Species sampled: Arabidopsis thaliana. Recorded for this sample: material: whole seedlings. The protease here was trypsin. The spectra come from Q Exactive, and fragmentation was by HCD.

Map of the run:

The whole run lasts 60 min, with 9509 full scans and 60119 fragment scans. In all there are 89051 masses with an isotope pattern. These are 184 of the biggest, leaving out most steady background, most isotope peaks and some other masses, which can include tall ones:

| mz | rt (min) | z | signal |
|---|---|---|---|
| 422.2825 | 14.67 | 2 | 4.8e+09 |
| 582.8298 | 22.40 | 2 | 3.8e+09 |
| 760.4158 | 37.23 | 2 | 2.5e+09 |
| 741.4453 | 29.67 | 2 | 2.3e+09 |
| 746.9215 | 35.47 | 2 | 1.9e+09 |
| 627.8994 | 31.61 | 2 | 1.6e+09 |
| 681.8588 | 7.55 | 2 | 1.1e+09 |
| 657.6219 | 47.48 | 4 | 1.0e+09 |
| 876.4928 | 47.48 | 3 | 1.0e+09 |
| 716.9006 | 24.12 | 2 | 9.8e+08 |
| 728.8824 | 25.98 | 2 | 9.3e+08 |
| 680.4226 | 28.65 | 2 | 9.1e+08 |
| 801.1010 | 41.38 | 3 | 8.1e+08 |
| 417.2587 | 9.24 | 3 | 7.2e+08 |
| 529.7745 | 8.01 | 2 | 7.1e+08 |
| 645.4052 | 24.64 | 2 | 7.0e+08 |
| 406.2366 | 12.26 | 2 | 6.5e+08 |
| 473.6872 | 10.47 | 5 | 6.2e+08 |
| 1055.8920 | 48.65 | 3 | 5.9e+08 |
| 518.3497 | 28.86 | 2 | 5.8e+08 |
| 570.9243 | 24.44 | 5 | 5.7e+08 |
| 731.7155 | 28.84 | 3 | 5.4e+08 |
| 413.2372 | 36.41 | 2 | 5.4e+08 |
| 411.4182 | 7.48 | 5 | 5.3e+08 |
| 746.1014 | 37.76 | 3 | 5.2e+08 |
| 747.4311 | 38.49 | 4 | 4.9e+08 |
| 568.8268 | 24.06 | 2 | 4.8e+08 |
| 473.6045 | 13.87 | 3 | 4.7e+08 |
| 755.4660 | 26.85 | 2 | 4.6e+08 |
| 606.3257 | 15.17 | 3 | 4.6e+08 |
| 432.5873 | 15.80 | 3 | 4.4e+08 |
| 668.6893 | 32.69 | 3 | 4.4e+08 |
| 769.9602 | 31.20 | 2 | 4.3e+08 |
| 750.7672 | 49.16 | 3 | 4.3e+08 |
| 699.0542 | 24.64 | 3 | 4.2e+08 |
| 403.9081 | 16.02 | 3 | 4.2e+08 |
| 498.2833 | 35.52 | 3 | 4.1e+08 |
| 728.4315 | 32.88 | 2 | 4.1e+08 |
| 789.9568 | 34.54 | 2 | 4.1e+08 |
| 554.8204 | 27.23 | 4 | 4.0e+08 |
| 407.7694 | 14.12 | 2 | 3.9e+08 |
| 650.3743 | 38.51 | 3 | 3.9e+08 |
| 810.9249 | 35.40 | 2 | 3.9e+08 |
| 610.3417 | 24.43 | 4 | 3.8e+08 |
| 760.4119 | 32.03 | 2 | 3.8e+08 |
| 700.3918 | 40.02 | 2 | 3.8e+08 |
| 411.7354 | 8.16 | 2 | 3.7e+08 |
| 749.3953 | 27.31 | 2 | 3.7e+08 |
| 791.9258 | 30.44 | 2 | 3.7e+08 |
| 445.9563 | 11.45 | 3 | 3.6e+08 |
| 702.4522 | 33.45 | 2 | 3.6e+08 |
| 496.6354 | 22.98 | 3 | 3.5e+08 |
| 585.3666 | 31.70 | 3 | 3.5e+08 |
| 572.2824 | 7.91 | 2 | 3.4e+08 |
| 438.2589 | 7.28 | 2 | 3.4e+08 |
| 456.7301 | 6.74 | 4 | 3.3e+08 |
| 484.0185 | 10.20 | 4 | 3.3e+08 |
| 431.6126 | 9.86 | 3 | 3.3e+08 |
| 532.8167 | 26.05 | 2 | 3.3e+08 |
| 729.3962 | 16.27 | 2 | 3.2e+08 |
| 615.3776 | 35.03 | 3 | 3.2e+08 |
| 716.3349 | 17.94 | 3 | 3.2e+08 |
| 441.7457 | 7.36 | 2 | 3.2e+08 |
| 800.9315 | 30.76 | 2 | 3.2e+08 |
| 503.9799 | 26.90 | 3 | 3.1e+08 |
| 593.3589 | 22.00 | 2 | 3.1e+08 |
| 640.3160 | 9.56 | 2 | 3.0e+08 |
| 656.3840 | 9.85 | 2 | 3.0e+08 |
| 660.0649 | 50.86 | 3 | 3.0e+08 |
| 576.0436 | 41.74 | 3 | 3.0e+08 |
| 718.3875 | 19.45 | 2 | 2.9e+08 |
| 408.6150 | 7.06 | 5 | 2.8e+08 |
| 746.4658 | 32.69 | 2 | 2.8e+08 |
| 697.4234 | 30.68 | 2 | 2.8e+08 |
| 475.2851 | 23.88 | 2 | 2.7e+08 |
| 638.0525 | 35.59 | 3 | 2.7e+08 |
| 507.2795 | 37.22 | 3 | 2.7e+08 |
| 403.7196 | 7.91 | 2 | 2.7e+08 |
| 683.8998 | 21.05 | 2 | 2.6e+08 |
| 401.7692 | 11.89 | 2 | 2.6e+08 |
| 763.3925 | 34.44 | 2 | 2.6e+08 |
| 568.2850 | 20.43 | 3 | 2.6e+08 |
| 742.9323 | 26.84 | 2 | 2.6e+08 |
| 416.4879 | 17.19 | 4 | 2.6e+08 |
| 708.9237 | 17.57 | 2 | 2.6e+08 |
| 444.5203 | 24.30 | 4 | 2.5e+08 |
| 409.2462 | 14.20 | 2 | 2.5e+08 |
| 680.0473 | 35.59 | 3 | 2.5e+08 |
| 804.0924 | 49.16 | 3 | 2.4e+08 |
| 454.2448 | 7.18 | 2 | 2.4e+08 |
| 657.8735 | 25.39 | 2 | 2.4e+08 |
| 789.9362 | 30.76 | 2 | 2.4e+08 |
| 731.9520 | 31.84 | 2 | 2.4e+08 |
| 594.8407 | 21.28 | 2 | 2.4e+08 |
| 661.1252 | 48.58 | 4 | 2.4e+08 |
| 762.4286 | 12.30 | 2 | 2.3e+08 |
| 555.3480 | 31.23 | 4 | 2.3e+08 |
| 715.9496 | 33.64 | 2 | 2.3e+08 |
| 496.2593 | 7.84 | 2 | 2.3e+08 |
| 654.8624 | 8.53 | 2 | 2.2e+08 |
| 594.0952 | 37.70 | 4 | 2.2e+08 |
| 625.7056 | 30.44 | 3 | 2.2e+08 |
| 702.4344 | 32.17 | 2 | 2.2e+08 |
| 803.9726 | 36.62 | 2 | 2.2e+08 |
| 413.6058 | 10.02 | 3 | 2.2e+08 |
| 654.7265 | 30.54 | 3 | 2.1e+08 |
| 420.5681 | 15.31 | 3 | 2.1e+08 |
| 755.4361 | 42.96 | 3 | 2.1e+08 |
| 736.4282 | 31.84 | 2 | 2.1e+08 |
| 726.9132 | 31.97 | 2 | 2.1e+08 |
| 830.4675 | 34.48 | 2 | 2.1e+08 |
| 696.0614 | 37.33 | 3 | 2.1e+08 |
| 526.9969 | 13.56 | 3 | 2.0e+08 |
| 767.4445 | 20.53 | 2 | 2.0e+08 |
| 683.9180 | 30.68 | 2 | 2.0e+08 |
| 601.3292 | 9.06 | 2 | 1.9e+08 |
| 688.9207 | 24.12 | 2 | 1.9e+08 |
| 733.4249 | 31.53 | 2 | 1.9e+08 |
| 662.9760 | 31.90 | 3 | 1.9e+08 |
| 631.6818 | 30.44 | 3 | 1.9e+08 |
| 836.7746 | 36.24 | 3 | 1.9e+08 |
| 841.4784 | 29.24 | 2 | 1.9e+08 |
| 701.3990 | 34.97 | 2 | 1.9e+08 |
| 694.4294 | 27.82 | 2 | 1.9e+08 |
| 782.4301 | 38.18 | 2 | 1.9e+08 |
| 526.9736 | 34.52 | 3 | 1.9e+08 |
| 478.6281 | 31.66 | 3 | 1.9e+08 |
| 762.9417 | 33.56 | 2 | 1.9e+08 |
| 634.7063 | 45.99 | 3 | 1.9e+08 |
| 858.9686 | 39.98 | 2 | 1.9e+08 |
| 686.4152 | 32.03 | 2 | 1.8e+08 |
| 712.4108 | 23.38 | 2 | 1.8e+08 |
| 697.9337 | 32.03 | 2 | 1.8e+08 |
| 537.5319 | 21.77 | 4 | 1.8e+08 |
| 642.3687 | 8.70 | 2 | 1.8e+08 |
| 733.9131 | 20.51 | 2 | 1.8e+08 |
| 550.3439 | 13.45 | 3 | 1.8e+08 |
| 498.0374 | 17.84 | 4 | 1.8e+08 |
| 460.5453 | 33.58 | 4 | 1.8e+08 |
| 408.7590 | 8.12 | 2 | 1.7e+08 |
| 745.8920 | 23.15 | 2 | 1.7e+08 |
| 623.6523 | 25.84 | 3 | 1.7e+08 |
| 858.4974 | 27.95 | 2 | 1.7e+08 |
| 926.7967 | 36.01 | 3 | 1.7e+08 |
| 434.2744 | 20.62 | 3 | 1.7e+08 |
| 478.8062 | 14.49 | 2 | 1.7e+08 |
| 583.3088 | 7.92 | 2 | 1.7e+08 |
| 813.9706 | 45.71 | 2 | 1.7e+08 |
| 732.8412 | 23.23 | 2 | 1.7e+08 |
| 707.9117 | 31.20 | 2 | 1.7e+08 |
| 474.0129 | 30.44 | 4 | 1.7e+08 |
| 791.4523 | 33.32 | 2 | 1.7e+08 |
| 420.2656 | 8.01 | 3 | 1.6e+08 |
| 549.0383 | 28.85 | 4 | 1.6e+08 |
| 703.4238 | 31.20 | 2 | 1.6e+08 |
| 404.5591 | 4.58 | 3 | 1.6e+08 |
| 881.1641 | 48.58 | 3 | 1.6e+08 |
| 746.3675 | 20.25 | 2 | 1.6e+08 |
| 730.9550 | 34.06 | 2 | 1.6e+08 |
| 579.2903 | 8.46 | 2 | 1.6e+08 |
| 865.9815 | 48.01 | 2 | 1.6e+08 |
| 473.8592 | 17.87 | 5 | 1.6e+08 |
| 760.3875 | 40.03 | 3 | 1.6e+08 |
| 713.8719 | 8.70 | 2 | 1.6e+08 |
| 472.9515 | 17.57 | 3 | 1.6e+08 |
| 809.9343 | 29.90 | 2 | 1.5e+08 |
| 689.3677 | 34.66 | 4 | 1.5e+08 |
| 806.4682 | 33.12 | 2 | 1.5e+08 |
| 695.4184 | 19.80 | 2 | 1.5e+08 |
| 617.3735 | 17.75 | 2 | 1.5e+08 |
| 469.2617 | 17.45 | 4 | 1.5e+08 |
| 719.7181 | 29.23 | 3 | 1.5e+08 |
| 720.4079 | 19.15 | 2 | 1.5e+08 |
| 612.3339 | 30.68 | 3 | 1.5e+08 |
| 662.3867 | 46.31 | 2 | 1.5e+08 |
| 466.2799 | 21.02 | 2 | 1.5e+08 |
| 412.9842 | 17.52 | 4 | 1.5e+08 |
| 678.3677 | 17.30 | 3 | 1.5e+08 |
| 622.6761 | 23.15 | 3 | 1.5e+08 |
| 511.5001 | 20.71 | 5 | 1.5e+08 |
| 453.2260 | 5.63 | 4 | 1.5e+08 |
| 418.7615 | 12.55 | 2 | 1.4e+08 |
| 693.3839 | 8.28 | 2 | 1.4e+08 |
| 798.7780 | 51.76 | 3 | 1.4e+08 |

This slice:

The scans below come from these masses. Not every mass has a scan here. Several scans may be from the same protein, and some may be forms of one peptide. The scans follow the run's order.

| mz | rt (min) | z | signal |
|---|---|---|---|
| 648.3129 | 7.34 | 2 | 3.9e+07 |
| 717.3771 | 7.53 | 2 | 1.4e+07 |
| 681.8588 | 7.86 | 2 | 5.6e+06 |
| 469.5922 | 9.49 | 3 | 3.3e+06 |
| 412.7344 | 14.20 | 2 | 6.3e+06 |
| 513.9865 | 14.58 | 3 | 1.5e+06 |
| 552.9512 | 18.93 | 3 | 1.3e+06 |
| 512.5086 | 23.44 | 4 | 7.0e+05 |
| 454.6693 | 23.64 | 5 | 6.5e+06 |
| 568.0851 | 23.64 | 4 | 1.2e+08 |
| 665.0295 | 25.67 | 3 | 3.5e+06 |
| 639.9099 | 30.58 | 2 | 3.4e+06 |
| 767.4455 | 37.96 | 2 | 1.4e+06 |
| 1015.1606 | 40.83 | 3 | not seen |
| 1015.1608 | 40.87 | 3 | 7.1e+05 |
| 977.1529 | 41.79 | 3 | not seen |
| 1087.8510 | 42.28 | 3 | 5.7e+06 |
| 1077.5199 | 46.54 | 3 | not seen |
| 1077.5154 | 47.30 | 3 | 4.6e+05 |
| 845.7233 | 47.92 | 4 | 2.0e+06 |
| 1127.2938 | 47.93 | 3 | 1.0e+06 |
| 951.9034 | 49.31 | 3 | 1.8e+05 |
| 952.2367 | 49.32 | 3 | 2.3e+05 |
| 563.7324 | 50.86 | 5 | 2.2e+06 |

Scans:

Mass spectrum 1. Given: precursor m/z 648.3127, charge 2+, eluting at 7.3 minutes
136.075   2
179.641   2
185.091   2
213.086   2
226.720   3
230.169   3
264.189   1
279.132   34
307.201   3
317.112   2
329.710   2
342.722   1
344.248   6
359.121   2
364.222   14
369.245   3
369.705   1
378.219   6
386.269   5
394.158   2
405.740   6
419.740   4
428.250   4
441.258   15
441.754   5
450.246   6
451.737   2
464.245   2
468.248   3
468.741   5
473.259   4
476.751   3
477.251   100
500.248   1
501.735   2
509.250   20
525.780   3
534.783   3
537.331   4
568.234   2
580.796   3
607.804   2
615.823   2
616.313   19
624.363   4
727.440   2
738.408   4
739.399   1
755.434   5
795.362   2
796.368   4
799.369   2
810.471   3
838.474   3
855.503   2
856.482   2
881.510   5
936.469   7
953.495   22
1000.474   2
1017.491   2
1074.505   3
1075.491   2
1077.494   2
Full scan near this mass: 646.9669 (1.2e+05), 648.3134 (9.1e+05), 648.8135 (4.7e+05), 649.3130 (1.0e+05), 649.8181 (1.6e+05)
Proposed peptides:
* [+229.1629]-RPASNM[+15.9949]DPY [very high, 99%]
Peak assignments: 279.132 y2, 953.495 b7-CH4SO, 509.250 b7²⁺, 616.313 precursor-CH4SO²⁺, 378.219 b5²⁺, 386.269 b1, 755.434 b5, 738.408 b5-NH3, 537.331 b3-NH3, 624.363 b4-NH3, 230.169 whole tag, 838.474 b6-CH4SO, 1017.491 b7, 136.075 imm(Y), 727.440 a5, 394.158 y3, 1000.474 b7-NH3, 451.737 b6²⁺, 369.705 b5-NH3²⁺, 500.248 b7-H2O²⁺, 739.399 b5-NH3 13C

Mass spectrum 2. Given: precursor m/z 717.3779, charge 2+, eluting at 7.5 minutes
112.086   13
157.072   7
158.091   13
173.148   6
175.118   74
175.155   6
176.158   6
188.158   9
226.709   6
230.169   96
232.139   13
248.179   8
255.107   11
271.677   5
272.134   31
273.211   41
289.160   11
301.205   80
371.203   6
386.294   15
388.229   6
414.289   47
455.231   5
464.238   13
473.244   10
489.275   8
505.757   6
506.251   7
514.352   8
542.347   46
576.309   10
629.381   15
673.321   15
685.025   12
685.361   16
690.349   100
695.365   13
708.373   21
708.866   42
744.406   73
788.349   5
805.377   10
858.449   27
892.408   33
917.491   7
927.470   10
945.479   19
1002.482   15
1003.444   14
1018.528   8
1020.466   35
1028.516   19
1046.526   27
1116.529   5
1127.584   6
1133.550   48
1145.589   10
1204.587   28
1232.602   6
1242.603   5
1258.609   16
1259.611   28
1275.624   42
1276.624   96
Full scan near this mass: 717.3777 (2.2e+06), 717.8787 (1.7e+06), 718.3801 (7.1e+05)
Proposed peptides:
* [+229.1629]-ALQSDNSTVNR [very high, 99%]
Peak assignments: 690.349 y6, 230.169 whole tag, 301.205 b1, 175.118 y1, 744.406 b5, 1133.550 y10, 414.289 b2, 542.347 b3, 708.866 precursor-NH3²⁺, 273.211 a1, 1020.466 y9, 892.408 y8, 272.134 y2-NH3, 1046.526 b8, 858.449 b6, 708.373 precursor-H2O²⁺, 945.479 b7, 1028.516 b8-H2O, 673.321 y6-NH3, 386.294 a2, 629.381 b4, 1003.444 y9-NH3, 112.086 imm(R-NH3), 158.091 y1-NH3, 289.160 y2, 576.309 y5, 927.470 b7-H2O, 805.377 y7, 1145.589 b9, 514.352 a3, 489.275 y4, 1018.528 a8, 917.491 a7, 388.229 y3, 371.203 y3-NH3, 1127.584 b9-H2O, 788.349 y7-NH3, 1116.529 y10-NH3, 1242.603 b10-NH3

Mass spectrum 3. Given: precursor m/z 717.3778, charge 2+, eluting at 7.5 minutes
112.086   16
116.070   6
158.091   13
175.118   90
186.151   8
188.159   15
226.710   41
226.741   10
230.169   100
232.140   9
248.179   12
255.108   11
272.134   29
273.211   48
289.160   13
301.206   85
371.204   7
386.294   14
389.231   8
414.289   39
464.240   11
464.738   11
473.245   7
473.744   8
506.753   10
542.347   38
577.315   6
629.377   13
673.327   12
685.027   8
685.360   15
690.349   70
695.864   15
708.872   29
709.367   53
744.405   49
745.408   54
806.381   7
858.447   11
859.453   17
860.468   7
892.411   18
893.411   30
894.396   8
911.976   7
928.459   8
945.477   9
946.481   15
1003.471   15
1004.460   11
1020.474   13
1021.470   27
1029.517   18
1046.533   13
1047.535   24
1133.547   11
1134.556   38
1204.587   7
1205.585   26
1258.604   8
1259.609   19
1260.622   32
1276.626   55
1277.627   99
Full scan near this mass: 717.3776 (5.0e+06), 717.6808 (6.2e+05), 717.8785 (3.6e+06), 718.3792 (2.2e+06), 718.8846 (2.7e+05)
Same precursor as scan 2 and at about the same time. Recurring here: scan 2's b7, b8, y1, y2, y6, y8, y9 and y10.
Proposed peptides:
* [+229.1629]-ALQSDNSTVNR [very high, 99%]
Peak assignments: 230.169 whole tag, 175.118 y1, 301.206 b1, 690.349 y6, 744.405 b5, 273.211 a1, 414.289 b2, 542.347 b3, 272.134 y2-NH3, 892.411 y8, 112.086 imm(R-NH3), 386.294 a2, 289.160 y2, 158.091 y1-NH3, 629.377 b4, 1046.533 b8, 1020.474 y9, 673.327 y6-NH3, 858.447 b6, 1133.547 y10, 945.477 b7, 928.459 b7-NH3, 371.204 y3-NH3

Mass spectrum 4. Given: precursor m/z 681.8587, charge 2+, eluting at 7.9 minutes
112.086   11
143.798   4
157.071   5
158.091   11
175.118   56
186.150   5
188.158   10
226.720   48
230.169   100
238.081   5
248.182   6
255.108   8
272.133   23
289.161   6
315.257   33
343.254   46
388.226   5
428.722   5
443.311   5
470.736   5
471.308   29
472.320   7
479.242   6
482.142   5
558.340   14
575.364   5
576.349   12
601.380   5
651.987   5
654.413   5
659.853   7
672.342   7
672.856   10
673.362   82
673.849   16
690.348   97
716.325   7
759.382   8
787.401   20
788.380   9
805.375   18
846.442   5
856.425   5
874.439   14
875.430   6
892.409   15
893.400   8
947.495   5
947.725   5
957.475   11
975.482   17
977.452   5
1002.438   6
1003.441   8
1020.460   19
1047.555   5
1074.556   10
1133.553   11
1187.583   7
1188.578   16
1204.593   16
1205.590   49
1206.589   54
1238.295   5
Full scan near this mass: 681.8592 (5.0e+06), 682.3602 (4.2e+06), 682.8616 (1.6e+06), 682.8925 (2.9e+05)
Against scan 3, the neutral mass is about 71.04 Da lighter. The peaks in common include that scan's y1, y2, y6, y8 and y9. Moved by the same mass: scan 3's b2 to 343.254 (b1 here), b3 to 471.308 (b2 here), b4 to 558.340 (b3 here), b5 to 673.362 (b4 here), b6 to 787.401 (b5 here).
Proposed peptides:
* [+229.1629]-LQSDNSTVNR [very high, 99%]
Peak assignments: 230.169 whole tag, 690.348 y6, 673.362 b4, 175.118 y1, 343.254 b1, 315.257 a1, 471.308 b2, 272.133 y2-NH3, 787.401 b5, 1020.460 y9, 805.375 y7, 975.482 b7, 1188.578 b9, 892.409 y8, 558.340 b3, 874.439 b6, 957.475 b7-H2O, 158.091 y1-NH3, 112.086 imm(R-NH3), 672.856 precursor-H2O²⁺, 1074.556 b8, 893.400 y8 13C, 1003.441 y9-NH3, 672.342 y6-H2O, 472.320 b2 13C, 875.430 b6 13C, 289.161 y2, 1002.438 y9-H2O, 947.495 a7, 846.442 a6, 443.311 a2, 856.425 b6-H2O, 388.226 y3

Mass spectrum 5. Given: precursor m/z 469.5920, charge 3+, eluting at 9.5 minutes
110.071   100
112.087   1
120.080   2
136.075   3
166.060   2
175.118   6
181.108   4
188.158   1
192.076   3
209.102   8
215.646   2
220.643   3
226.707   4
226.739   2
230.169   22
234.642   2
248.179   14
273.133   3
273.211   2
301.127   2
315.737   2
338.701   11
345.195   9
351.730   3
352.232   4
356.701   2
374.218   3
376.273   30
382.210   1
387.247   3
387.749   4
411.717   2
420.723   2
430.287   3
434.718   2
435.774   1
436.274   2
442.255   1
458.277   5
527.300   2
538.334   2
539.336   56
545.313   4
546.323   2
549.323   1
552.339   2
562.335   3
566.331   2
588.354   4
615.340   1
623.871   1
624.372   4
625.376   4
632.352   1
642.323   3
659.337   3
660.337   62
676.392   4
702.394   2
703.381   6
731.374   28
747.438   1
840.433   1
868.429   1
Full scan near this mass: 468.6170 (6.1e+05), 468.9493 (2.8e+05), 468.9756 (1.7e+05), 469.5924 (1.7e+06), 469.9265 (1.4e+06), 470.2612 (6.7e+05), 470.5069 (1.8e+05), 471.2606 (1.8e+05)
Proposed peptides:
* [+229.1629]-DISDAHYK[+229.1629] [very high, 99%]
Peak assignments: 110.071 imm(H), 660.337 b4, 539.336 y2, 376.273 y1, 731.374 b5, 230.169 whole tag, 338.701 y3²⁺, 345.195 b1, 209.102 int AH, 703.381 a5, 458.277 b2, 545.313 b3, 676.392 y3, 181.108 int AH-CO, 136.075 imm(Y), 374.218 y4²⁺, 273.133 int HY-CO, 642.323 b4-H2O, 430.287 a2, 434.718 b6²⁺, 527.300 b3-H2O, 301.127 int HY, 546.323 b3 13C, 868.429 b6, 747.438 y4, 840.433 a6

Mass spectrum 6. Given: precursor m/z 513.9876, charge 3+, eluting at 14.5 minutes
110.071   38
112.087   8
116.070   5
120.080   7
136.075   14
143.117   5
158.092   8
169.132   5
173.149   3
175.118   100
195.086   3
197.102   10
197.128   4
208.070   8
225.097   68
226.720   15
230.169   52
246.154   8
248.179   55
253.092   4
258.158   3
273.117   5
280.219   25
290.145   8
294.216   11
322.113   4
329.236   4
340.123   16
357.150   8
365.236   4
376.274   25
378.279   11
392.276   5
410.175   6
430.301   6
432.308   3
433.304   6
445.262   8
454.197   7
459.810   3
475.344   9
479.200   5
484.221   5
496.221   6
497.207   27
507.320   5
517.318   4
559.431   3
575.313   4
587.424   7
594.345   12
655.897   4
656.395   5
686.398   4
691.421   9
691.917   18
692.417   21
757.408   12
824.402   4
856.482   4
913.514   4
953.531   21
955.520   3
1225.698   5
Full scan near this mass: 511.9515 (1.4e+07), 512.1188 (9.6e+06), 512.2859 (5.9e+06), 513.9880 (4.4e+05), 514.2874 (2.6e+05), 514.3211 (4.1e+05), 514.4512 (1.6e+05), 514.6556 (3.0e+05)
Proposed peptides:
* [+229.1629]-K[+229.1629]PVYSMK[+229.1629] [very high, 99%]
Peak assignments: 230.169 whole tag, 376.274 y1, 953.531 y6, 136.075 imm(Y), 757.408 y4, 594.345 y3, 294.216 b1²⁺, 587.424 b1, 392.276 b3²⁺, 507.320 y2, 517.318 b5²⁺, 856.482 y5, 559.431 a1

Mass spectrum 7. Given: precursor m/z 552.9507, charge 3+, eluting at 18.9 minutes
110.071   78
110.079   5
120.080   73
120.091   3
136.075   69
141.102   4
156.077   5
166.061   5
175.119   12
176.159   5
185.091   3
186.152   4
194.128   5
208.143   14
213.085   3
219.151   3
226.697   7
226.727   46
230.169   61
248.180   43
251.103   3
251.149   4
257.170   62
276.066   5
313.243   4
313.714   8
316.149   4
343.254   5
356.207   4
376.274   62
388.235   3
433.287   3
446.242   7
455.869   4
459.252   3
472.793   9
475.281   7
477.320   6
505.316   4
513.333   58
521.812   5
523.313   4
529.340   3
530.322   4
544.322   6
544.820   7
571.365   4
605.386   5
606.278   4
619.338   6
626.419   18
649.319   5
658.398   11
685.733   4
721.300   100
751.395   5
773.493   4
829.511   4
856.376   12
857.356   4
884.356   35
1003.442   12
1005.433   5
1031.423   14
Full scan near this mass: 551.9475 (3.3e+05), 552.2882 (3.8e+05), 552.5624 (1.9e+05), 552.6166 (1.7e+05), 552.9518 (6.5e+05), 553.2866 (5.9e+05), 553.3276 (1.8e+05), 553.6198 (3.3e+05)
Proposed peptides:
* [+229.1629]-SEC[+57.0215]DYFLHK[+229.1629] [very high, 99%]
Peak assignments: 721.300 b4, 110.071 imm(H), 120.080 imm(F), 136.075 imm(Y), 376.274 y1, 257.170 y2²⁺, 230.169 whole tag, 513.333 y2, 884.356 b5, 626.419 y3, 1031.423 b6, 1003.442 a6, 856.376 a5, 313.714 y3²⁺, 446.242 b2, 276.066 int C[+57.0215]D, 606.278 b3, 251.149 int LH, 773.493 y4

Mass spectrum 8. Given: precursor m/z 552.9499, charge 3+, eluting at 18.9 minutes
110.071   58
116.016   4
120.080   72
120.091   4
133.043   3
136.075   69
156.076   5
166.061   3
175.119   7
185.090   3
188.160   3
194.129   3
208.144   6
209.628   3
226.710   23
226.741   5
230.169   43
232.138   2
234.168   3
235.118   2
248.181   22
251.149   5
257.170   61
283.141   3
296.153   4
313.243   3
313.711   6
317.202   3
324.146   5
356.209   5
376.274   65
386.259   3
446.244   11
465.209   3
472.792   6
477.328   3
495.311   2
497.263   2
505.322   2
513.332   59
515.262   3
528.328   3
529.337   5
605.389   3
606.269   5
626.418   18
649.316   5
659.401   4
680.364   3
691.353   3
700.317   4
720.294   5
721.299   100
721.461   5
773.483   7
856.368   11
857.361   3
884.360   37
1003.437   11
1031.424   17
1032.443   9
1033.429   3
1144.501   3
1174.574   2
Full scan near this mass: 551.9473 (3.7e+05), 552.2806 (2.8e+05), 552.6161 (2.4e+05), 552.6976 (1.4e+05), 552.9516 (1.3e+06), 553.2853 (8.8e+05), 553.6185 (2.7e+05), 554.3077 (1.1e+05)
The same precursor as scan 7 and at about the same time. The peaks in common include that scan's b5, b6, y1, y2, y2²⁺, y3, y3²⁺ and y4.
Proposed peptides:
* [+229.1629]-SEC[+57.0215]DYFLHK[+229.1629] [very high, 99%]
Peak assignments: 721.299 b4, 120.080 imm(F), 136.075 imm(Y), 376.274 y1, 257.170 y2²⁺, 513.332 y2, 110.071 imm(H), 230.169 whole tag, 884.360 b5, 626.418 y3, 1031.424 b6, 446.244 b2, 856.368 a5, 1003.437 a6, 1032.443 b6 13C, 773.483 y4, 313.711 y3²⁺, 606.269 b3, 251.149 int LH, 857.361 a5 13C, 1033.429 b6 13C2, 133.043 imm(C(cam)), 317.202 b1, 1144.501 b7

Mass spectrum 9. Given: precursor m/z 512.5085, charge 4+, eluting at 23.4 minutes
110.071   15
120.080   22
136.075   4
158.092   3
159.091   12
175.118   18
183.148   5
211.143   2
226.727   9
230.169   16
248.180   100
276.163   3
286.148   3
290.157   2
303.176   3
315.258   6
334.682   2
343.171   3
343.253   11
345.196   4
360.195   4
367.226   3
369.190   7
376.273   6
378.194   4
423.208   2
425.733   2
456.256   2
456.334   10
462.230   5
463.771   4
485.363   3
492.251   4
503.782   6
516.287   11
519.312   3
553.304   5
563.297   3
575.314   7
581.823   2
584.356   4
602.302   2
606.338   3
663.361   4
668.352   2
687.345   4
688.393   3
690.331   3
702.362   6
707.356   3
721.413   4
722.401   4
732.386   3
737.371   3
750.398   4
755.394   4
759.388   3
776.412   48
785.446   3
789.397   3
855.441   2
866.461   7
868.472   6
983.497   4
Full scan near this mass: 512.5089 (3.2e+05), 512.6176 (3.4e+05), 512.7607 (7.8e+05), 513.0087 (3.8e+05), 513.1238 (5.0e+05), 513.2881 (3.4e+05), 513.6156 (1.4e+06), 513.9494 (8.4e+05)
Proposed peptides:
* [+229.1629]-HETASIDQFSWGVANR [very high, 99%]
Peak assignments: 120.080 imm(F), 175.118 y1, 230.169 whole tag, 110.071 imm(H), 159.091 imm(W), 516.287 y5, 369.190 b5-H2O²⁺, 702.362 y6, 868.472 b6, 755.394 b5, 983.497 b7, 378.194 b5²⁺, 492.251 b7²⁺, 360.195 y3, 343.171 y3-NH3, 737.371 b5-H2O, 690.331 y12²⁺, 789.397 y7, 158.092 y1-NH3, 367.226 b1, 425.733 b6-H2O²⁺, 334.682 b4²⁺, 290.157 b3-H2O²⁺, 668.352 b4

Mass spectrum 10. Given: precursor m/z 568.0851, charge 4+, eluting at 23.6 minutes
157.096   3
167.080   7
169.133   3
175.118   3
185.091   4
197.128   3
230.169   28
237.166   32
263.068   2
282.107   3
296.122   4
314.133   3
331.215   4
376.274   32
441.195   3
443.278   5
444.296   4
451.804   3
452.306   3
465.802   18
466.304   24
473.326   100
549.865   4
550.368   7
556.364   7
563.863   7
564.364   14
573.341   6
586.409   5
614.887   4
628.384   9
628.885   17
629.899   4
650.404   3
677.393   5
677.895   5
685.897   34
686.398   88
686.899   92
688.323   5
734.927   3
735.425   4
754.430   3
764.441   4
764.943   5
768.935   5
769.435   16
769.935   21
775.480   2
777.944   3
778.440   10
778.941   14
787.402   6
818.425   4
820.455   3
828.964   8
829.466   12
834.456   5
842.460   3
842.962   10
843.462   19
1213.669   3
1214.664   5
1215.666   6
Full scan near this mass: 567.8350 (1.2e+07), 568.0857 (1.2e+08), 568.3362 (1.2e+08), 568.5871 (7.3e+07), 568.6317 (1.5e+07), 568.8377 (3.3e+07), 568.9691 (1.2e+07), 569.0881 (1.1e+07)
Proposed peptides:
* [+229.1629]-TIEK[+229.1629]PVEDPSELPK[+229.1629] [very high, 99%]
Peak assignments: 473.326 y2, 685.897 b8²⁺, 237.166 y2²⁺, 376.274 y1, 230.169 whole tag, 465.802 b4²⁺, 628.384 b7²⁺, 563.863 b6²⁺, 573.341 b3, 768.935 b10-H2O²⁺, 586.409 y3, 331.215 b1, 444.296 b2, 296.122 int PSE-H2O, 441.195 int PVED, 777.944 b10²⁺, 314.133 int PSE, 842.460 b11²⁺
Further peaks fit a co-eluting peptide: [+229.1629]-GGVIM[+15.9949]DVVNAEQAR, 3+, precursor 568.63. Ions: 175.118 y1, 443.278 b3, 556.364 b4, 688.323 y6, 787.402 y7, 818.425 b6

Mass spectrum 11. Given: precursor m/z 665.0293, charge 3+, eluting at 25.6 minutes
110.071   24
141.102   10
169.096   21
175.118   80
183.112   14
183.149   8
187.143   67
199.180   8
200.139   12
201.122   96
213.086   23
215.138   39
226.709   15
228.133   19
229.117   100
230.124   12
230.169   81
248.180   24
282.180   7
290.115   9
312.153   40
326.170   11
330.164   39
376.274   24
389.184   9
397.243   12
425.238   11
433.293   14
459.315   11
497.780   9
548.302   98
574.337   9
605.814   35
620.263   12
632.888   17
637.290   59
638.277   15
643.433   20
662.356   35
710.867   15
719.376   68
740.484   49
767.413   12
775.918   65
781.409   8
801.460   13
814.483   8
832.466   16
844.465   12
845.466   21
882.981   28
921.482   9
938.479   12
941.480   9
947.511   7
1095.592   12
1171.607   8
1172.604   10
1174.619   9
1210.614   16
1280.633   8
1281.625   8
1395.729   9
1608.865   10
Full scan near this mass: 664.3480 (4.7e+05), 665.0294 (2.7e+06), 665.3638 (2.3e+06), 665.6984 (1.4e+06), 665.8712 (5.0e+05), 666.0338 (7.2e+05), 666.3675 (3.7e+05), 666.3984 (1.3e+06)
Proposed peptides:
* VETLLNLDTK[+229.1629]PYSDR [very high, 99%]
Peak assignments: 229.117 b2, 548.302 y7²⁺, 201.122 a2, 230.169 whole tag, 175.118 y1, 719.376 y10²⁺, 187.143 int TL-CO, 775.918 y11²⁺, 637.290 y5, 312.153 b3-H2O, 330.164 b3, 215.138 int TL, 605.814 y8²⁺, 662.356 y9²⁺, 882.981 y13²⁺, 228.133 int LN, 1210.614 y8, 832.466 y12²⁺, 710.867 y10-NH3²⁺, 1095.592 y7, 230.124 b2 13C, 767.413 y11-NH3²⁺, 200.139 int LN-CO, 620.263 y5-NH3, 425.238 b4-H2O, 459.315 int TK[+229.1629], 497.780 y6²⁺, 574.337 int DTK[+229.1629], 947.511 y14²⁺

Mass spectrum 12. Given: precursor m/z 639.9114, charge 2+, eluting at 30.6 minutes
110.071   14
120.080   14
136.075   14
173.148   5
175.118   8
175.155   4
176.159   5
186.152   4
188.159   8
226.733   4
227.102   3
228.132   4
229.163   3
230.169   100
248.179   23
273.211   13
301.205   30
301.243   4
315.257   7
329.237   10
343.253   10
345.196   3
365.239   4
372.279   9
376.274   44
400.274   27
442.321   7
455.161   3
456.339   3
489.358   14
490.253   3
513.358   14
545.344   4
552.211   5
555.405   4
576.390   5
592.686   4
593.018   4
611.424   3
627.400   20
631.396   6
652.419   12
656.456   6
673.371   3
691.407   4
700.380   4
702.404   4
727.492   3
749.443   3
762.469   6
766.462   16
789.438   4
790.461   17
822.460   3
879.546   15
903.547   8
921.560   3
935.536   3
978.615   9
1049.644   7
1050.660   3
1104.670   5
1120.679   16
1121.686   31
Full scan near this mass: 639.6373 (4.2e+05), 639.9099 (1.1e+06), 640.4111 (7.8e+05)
Proposed peptides:
* [+229.1629]-AVLNYLK[+229.1629] [very high, 99%]
Peak assignments: 230.169 whole tag, 376.274 y1, 301.205 b1, 400.274 b2, 627.400 b4, 790.461 b5, 766.462 y4, 879.546 y5, 136.075 imm(Y), 489.358 y2, 513.358 b3, 273.211 a1, 652.419 y3, 372.279 a2, 978.615 y6, 903.547 b6, 762.469 a5, 631.396 precursor-NH3²⁺, 228.132 int LN, 749.443 y4-NH3
Further peaks fit a co-eluting peptide: [+229.1629]-IIMDSIK[+229.1629], 2+, precursor 639.40. Ions: 456.339 b2, 576.390 y3, 691.407 y4, 702.404 b4, 789.438 b5, 822.460 y5, 935.536 y6

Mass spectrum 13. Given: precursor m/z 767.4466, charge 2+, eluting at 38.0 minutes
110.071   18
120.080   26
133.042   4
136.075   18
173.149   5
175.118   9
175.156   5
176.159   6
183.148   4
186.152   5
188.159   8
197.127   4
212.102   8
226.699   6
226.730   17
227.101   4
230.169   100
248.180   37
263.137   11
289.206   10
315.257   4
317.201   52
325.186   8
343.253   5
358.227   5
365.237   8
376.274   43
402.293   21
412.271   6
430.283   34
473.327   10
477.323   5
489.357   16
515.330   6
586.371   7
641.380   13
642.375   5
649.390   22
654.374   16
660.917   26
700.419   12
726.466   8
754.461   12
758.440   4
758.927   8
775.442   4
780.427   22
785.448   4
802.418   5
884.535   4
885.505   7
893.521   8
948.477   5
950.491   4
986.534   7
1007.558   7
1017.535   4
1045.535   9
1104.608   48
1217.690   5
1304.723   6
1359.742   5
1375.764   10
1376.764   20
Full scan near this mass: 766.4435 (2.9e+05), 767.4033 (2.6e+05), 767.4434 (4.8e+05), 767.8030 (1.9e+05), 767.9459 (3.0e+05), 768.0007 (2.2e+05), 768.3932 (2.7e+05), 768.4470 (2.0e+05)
Proposed peptides:
* [+229.1629]-SLPNLMC[+57.0215]LK[+229.1629] [very high, 99%]
Peak assignments: 230.169 whole tag, 317.201 b1, 1104.608 y7, 376.274 y1, 430.283 b2, 649.390 y3, 780.427 y4, 402.293 a2, 489.357 y2, 641.380 b4, 754.461 b5, 289.206 a1, 1045.535 b7, 893.521 y5, 726.466 a5, 212.102 int PN, 758.927 precursor-NH3²⁺, 325.186 int LPN, 885.505 b6, 1007.558 y6, 412.271 b2-H2O, 642.375 b4 13C, 1217.690 y8, 133.042 imm(C(cam)), 758.440 precursor-H2O²⁺, 1017.535 a7

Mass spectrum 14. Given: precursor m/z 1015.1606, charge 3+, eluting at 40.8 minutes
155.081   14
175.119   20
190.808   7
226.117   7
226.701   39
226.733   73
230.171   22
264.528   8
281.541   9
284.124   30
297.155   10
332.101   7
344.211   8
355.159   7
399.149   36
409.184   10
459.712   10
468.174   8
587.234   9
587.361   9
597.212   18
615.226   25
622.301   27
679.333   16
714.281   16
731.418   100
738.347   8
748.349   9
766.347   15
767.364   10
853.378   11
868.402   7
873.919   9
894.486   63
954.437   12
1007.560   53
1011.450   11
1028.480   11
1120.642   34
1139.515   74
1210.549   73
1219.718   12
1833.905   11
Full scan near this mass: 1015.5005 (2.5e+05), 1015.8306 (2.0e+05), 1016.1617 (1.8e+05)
Proposed peptides:
* [+229.1629]-NYDGSSTGQAPGEDSEVILYPQAIFR [very high, 99%]
Peak assignments: 731.418 y6, 1139.515 b9, 1210.549 b10, 894.486 y7, 1007.560 y8, 399.149 int PGED, 1120.642 y9, 284.124 int PGE, 622.301 b3, 615.226 int PGEDSE, 230.171 whole tag, 175.119 y1, 679.333 b4, 766.347 b5, 155.081 int PG, 1219.718 y10, 954.437 b7, 853.378 b6, 1833.905 y16, 1011.450 b8, 297.155 int QAP, 767.364 b5 13C, 748.349 b5-H2O, 344.211 b1, 355.159 int APGE, 226.117 int PQ

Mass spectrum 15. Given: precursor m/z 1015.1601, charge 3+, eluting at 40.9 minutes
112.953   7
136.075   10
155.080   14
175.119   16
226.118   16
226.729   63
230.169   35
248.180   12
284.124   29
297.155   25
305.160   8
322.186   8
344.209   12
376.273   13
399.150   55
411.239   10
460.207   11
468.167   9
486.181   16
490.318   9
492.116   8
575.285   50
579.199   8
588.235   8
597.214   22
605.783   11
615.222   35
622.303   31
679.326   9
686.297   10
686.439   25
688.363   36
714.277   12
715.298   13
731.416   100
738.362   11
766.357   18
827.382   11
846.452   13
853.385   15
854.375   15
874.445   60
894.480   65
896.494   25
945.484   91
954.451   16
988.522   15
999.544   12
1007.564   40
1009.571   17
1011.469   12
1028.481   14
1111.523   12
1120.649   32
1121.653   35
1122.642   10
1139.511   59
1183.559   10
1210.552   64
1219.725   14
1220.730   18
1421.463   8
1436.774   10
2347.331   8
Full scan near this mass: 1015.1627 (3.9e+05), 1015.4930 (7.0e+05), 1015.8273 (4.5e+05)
Same precursor as scan 14 and at about the same time. Shared peaks include that scan's b9, b10, y1, y6, y7, y8, y9 and y10.
Proposed peptides:
* [+229.1629]-NYDGSSTGQAPGEDSEVILYPQAIFR [very high, 99%]
Peak assignments: 731.416 y6, 894.480 y7, 1210.552 b10, 1139.511 b9, 399.150 int PGED, 1007.564 y8, 615.222 int PGEDSE, 230.169 whole tag, 1121.653 y9 13C, 1120.649 y9, 622.303 b3, 284.124 int PGE, 297.155 int QAP, 766.357 b5, 1220.730 y10 13C, 486.181 int PGEDS, 954.451 b7, 175.119 y1, 226.118 int APG, 853.385 b6, 854.375 b6 13C, 1219.725 y10, 1011.469 b8, 1111.523 a9, 344.209 b1, 738.362 a5, 136.075 imm(Y), 1122.642 y9 13C2, 679.326 b4, 305.160 y2-NH3, 322.186 y2

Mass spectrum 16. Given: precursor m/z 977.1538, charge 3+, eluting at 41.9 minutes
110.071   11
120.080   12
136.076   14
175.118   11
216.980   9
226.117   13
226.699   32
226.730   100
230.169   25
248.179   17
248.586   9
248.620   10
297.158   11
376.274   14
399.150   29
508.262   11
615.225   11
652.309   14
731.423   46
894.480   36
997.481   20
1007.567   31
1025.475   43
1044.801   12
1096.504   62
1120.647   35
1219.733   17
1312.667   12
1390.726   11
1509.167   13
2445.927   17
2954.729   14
Compared with scan 15, this peptide measures about 114.02 Da lighter. Recurring here: that scan's y1, y6, y7, y8, y9 and y10. Shifted by that mass: scan 15's b9 to 1025.475 (b8 here).
Proposed peptides:
* [+229.1629]-YDGSSTGQAPGEDSEVILYPQAIFR [high, 90%]
Peak assignments: 1096.504 b9, 731.423 y6, 1025.475 b8, 894.480 y7, 1120.647 y9, 1007.567 y8, 399.150 int PGED, 230.169 whole tag, 997.481 a8, 1219.733 y10, 652.309 b4, 136.076 imm(Y), 226.117 int PQ, 120.080 imm(F), 175.118 y1, 508.262 b2, 615.225 int PGEDSE, 297.158 int QAP

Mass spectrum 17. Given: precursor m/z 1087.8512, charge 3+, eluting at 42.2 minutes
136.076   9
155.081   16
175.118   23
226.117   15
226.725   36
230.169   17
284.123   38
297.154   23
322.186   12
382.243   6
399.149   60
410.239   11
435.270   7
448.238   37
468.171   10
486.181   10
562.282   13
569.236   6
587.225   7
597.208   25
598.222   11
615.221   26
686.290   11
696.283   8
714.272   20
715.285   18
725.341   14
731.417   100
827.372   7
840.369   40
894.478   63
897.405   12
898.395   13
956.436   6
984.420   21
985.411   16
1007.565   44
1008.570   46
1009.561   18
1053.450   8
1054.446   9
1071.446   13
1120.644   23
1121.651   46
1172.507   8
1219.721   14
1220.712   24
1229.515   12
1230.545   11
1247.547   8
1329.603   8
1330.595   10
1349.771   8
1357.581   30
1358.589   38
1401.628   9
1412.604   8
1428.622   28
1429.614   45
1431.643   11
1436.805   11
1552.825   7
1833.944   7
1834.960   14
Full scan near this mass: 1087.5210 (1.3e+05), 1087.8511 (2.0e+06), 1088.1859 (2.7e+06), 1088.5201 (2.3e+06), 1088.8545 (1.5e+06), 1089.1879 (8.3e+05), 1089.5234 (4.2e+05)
Compared with scan 14, the neutral mass is about 218.07 Da heavier. The peaks in common include scan 14's y1, y6, y7, y8, y9, y10 and y16. Shifted by that mass: scan 14's b1 to 562.282 (b2 here), b3 to 840.369 (b4 here), b5 to 984.420 (b6 here), b6 to 1071.446 (b7 here), b7 to 1172.507 (b8 here).
Proposed peptides:
* [+229.1629]-W[+31.9898]NYDGSSTGQAPGEDSEVILYPQAIFR [high, 90%]
Peak assignments: 731.417 y6, 894.478 y7, 399.149 int PGED, 1008.570 y8 13C, 1429.614 b11 13C, 1007.565 y8, 840.369 b4, 1358.589 b10 13C, 284.123 int PGE, 448.238 b1, 1357.581 b10, 1428.622 b11, 615.221 int PGEDSE, 1120.644 y9, 297.154 int QAP, 175.118 y1, 984.420 b6, 1009.561 y8 13C2, 230.169 whole tag, 985.411 b6 13C, 155.081 int PG, 226.117 int PQ, 1219.721 y10, 725.341 b3, 1834.960 y16 13C, 562.282 b2, 1071.446 b7, 1229.515 b9, 322.186 y2, 410.239 int PQAI, 486.181 int PGEDS, 1330.595 a10 13C, 136.076 imm(Y), 1054.446 b7-H2O 13C, 1329.603 a10, 1172.507 b8, 1053.450 b7-H2O, 1833.944 y16, 435.270 y3, 956.436 a6

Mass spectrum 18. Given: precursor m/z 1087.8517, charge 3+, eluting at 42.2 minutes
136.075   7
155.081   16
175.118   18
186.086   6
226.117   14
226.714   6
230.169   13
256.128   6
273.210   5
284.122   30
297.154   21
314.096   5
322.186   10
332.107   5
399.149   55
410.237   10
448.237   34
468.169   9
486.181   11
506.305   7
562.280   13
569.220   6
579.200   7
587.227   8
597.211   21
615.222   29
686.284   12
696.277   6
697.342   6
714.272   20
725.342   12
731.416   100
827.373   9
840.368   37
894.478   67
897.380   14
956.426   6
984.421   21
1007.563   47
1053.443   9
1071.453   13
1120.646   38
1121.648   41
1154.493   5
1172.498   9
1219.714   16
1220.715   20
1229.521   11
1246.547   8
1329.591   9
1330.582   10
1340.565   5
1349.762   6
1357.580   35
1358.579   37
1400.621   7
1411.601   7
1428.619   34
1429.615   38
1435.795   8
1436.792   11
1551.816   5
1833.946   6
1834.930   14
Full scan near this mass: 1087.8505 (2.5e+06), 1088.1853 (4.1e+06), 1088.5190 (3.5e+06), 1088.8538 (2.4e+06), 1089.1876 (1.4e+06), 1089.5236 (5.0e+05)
The same precursor as scan 17 and at about the same time. The peaks in common include scan 17's b11, y1, y2, y6, y7, y8, y9 and y10.
Proposed peptides:
* [+229.1629]-W[+31.9898]NYDGSSTGQAPGEDSEVILYPQAIFR [high, 90%]
Peak assignments: 731.416 y6, 894.478 y7, 399.149 int PGED, 1007.563 y8, 1121.648 y9 13C, 1429.615 b11 13C, 1120.646 y9, 840.368 b4, 1358.579 b10 13C, 1357.580 b10, 1428.619 b11, 448.237 b1, 284.122 int PGE, 615.222 int PGEDSE, 984.421 b6, 297.154 int QAP, 1220.715 y10 13C, 175.118 y1, 1219.714 y10, 155.081 int PG, 226.117 int PQ, 230.169 whole tag, 1071.453 b7, 562.280 b2, 725.342 b3, 1229.521 b9, 1436.792 y12 13C, 486.181 int PGEDS, 410.237 int PQAI, 1330.582 a10 13C, 322.186 y2, 1053.443 b7-H2O, 1329.591 a10, 1172.498 b8, 1435.795 y12, 136.075 imm(Y), 1400.621 a11, 1411.601 b11-NH3, 506.305 y4, 186.086 int GQ, 697.342 a3, 956.426 a6, 1154.493 b8-H2O, 314.096 int EDS-H2O, 1340.565 b10-NH3, 332.107 int EDS

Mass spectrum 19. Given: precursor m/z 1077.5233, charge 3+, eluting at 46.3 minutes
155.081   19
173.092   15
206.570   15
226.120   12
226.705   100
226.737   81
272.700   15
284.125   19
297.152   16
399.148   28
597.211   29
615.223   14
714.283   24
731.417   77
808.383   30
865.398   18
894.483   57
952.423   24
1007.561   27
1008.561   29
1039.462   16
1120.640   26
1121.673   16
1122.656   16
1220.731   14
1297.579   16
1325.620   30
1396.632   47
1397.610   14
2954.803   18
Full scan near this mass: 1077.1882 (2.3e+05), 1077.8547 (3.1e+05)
Proposed peptides:
* [+229.1629]-WNYDGSSTGQAPGEDSEVILYPQAIFR at M+1 [high, 90%]
Peak assignments: 731.417 y6, 894.483 y7, 1396.632 b11, 808.383 b4, 1325.620 b10, 1008.561 y8 13C, 399.148 int PGED, 1007.561 y8, 1120.640 y9, 952.423 b6, 155.081 int PG, 284.125 int PGE, 865.398 b5, 1039.462 b7, 1297.579 a10, 297.152 int QAP, 615.223 int PGEDSE, 226.120 int PQ

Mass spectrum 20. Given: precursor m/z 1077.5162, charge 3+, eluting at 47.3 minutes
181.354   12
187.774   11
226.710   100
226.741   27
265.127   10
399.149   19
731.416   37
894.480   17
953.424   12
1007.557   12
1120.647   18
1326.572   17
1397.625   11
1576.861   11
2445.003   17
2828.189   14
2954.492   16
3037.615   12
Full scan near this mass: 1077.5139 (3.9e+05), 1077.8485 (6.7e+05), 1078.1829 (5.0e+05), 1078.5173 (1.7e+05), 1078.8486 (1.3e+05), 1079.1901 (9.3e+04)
Against scan 17, the neutral mass is about 31.01 Da lighter. Shared peaks include scan 17's y6, y7, y8 and y9. Moved by the same mass: scan 17's b6 to 953.424, b10 to 1326.572, b11 to 1397.625.
Proposed peptides:
* [+229.1629]-WN[+0.9840]YDGSSTGQAPGEDSEVILYPQAIFR [moderate, 75%]
* something unlisted [very low, 25%]
Peak assignments: 731.416 y6, 399.149 int PGED, 1120.647 y9, 894.480 y7, 1326.572 b10, 1007.557 y8, 953.424 b6, 1397.625 b11

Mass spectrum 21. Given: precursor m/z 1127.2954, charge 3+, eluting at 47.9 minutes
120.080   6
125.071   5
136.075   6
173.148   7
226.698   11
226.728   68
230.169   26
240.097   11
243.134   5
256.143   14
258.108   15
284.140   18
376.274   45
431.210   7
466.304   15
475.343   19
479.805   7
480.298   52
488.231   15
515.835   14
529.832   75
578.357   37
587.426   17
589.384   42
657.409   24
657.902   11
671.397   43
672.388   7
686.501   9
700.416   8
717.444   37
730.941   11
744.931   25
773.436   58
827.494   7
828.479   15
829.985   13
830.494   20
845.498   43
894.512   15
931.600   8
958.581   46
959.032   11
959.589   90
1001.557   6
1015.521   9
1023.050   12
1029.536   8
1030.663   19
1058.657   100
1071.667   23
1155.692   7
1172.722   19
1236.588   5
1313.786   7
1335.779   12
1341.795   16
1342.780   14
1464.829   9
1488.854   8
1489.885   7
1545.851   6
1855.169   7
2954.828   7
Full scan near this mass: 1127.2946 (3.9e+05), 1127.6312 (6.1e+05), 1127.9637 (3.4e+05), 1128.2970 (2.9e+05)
Proposed peptides:
* [+229.1629]-K[+229.1629]VSGEVPWFGIEQEYTLLQQNVK[+229.1629] [very high, 99%]
Peak assignments: 1058.657 b6, 959.589 b5, 529.832 b6²⁺, 773.436 b10²⁺, 480.298 b5²⁺, 958.581 y6, 376.274 y1, 845.498 y5, 671.397 b8²⁺, 589.384 y3, 717.444 y4, 578.357 b7²⁺, 230.169 whole tag, 744.931 b9²⁺, 1071.667 y7, 830.494 b11²⁺ 13C, 1172.722 y8, 475.343 y2, 1030.663 a6, 284.140 int PW, 587.426 b1, 1341.795 b8, 894.512 b12²⁺, 488.231 int PWFG, 828.479 y5-NH3, 258.108 int EQ, 1342.780 b8 13C, 256.143 int PW-CO, 829.985 b11²⁺, 1335.779 y9, 1023.050 b14²⁺, 240.097 int EQ-H2O, 686.501 b2, 1464.829 y10, 700.416 y4-NH3, 1488.854 b9, 931.600 a5, 431.210 int PWF, 1313.786 a8, 136.075 imm(Y), 120.080 imm(F), 243.134 int IE

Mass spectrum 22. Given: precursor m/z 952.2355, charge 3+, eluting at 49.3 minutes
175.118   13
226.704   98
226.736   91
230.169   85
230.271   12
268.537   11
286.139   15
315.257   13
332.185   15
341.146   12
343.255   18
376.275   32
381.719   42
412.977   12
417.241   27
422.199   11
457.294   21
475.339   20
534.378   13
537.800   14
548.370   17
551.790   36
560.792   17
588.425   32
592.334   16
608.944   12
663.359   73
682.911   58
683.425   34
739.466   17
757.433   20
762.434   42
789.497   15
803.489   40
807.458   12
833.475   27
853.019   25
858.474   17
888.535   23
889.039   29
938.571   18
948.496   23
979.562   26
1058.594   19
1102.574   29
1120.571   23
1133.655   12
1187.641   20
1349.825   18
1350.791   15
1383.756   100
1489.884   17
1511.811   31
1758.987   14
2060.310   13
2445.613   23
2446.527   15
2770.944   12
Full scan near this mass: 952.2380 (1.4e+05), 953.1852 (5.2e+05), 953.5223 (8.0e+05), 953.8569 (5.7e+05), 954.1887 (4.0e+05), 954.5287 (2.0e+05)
Proposed peptides:
* [+229.1629]-LNPALK[+229.1629]PGDIQVAVFEDIVK[+229.1629] at M+1 [very high, 99%]
Peak assignments: 230.169 whole tag, 682.911 b9²⁺, 803.489 b11²⁺, 683.425 b9²⁺ 13C, 588.425 y3, 376.275 y1, 889.039 b13²⁺ 13C, 979.562 y6, 853.019 b12²⁺, 888.535 b13²⁺, 457.294 b2, 475.339 y2, 1058.594 y15²⁺, 343.255 b1, 548.370 b6²⁺, 1489.884 y11, 739.466 b10²⁺, 286.139 int GDI, 1758.987 y14, 315.257 a1, 1133.655 b17²⁺

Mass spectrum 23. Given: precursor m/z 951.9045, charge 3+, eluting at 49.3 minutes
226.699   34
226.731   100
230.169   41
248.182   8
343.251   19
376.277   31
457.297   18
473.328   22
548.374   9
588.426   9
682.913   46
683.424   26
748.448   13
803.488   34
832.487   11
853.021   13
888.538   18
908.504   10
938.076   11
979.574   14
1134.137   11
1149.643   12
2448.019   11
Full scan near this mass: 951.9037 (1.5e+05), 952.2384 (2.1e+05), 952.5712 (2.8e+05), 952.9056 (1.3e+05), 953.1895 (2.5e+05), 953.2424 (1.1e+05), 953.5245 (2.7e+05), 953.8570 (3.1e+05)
Proposed peptides:
* [+229.1629]-LNPALK[+229.1629]PGDIQVAVFEDIVK[+229.1629] [very high, 99%]
Peak assignments: 682.913 b9²⁺, 230.169 whole tag, 803.488 b11²⁺, 376.277 y1, 683.424 b9²⁺ 13C, 343.251 b1, 888.538 b13²⁺, 457.297 b2, 979.574 y6, 853.021 b12²⁺, 1149.643 y8, 938.076 b14²⁺, 832.487 y5, 588.426 y3, 548.374 b6²⁺

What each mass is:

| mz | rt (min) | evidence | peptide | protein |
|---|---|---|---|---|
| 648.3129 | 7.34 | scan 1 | [+229.1629]-RPASNM[+15.9949]DPY | GLN2 (or a close relative) |
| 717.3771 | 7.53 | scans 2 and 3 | [+229.1629]-ALQSDNSTVNR | GLN2 |
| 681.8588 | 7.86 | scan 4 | [+229.1629]-LQSDNSTVNR | GLN2 |
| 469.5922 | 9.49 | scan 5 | [+229.1629]-DISDAHYK[+229.1629] | GLN2 |
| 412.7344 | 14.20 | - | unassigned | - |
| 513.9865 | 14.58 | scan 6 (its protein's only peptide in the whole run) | [+229.1629]-K[+229.1629]PVYSMK[+229.1629] | ndhO (rests on one peptide) |
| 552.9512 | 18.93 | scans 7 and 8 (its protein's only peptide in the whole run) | [+229.1629]-SEC[+57.0215]DYFLHK[+229.1629] | VLG (rests on one peptide) |
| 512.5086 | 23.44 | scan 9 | [+229.1629]-HETASIDQFSWGVANR | GLN2 |
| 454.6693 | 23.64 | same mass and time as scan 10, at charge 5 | [+229.1629]-TIEK[+229.1629]PVEDPSELPK[+229.1629] | GLN2 |
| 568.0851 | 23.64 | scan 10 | [+229.1629]-TIEK[+229.1629]PVEDPSELPK[+229.1629] | GLN2 |
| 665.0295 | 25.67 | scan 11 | VETLLNLDTK[+229.1629]PYSDR | GLN2 |
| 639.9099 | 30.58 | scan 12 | [+229.1629]-AVLNYLK[+229.1629] | Leucine-rich repeat protein contains similarity to elicitor-inducible receptor EIR (Q9LUQ2) |
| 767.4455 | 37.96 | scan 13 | [+229.1629]-SLPNLMC[+57.0215]LK[+229.1629] | Leucine-rich repeat protein contains similarity to elicitor-inducible receptor EIR (Q9LUQ2) |
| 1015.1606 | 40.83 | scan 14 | [+229.1629]-NYDGSSTGQAPGEDSEVILYPQAIFR | GLN2 |
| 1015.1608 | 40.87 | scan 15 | [+229.1629]-NYDGSSTGQAPGEDSEVILYPQAIFR | GLN2 |
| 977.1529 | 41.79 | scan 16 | [+229.1629]-YDGSSTGQAPGEDSEVILYPQAIFR | GLN2 |
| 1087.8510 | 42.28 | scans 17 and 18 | [+229.1629]-W[+31.9898]NYDGSSTGQAPGEDSEVILYPQAIFR | GLN2 |
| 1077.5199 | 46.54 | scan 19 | [+229.1629]-WNYDGSSTGQAPGEDSEVILYPQAIFR at M+1 | GLN2 |
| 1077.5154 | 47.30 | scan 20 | [+229.1629]-WN[+0.9840]YDGSSTGQAPGEDSEVILYPQAIFR (uncertain) | GLN2, if the peptide is right |
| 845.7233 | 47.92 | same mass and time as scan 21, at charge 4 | [+229.1629]-K[+229.1629]VSGEVPWFGIEQEYTLLQQNVK[+229.1629] | GLN2 |
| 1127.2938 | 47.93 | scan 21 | [+229.1629]-K[+229.1629]VSGEVPWFGIEQEYTLLQQNVK[+229.1629] | GLN2 |
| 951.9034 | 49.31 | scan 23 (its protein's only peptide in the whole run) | [+229.1629]-LNPALK[+229.1629]PGDIQVAVFEDIVK[+229.1629] | TIC22L (rests on one peptide) |
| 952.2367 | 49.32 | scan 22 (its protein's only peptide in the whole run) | [+229.1629]-LNPALK[+229.1629]PGDIQVAVFEDIVK[+229.1629] at M+1 | TIC22L (rests on one peptide) |
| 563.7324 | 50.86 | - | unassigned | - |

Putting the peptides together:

- Scans 1, 2, 3, 4, 5, 9, 10, 11, 14, 15, 16, 17, 18, 19 and 21: 11 peptides of Glutamine synthetase, chloroplastic/mitochondrial (GLN2, Q43127). These scans cover residues 51-76, 97-137, 176-198, 228-235, 354-369 and 391-399 of its 430 residues. 1 of the peptides could also come from a close relative. Scan 20 may belong here too.
- Scans 12 and 13: 2 peptides of Leucine-rich repeat protein contains similarity to elicitor-inducible receptor EIR (Q9LUQ2). These scans cover residues 426-434 and 582-588 of its 594 residues.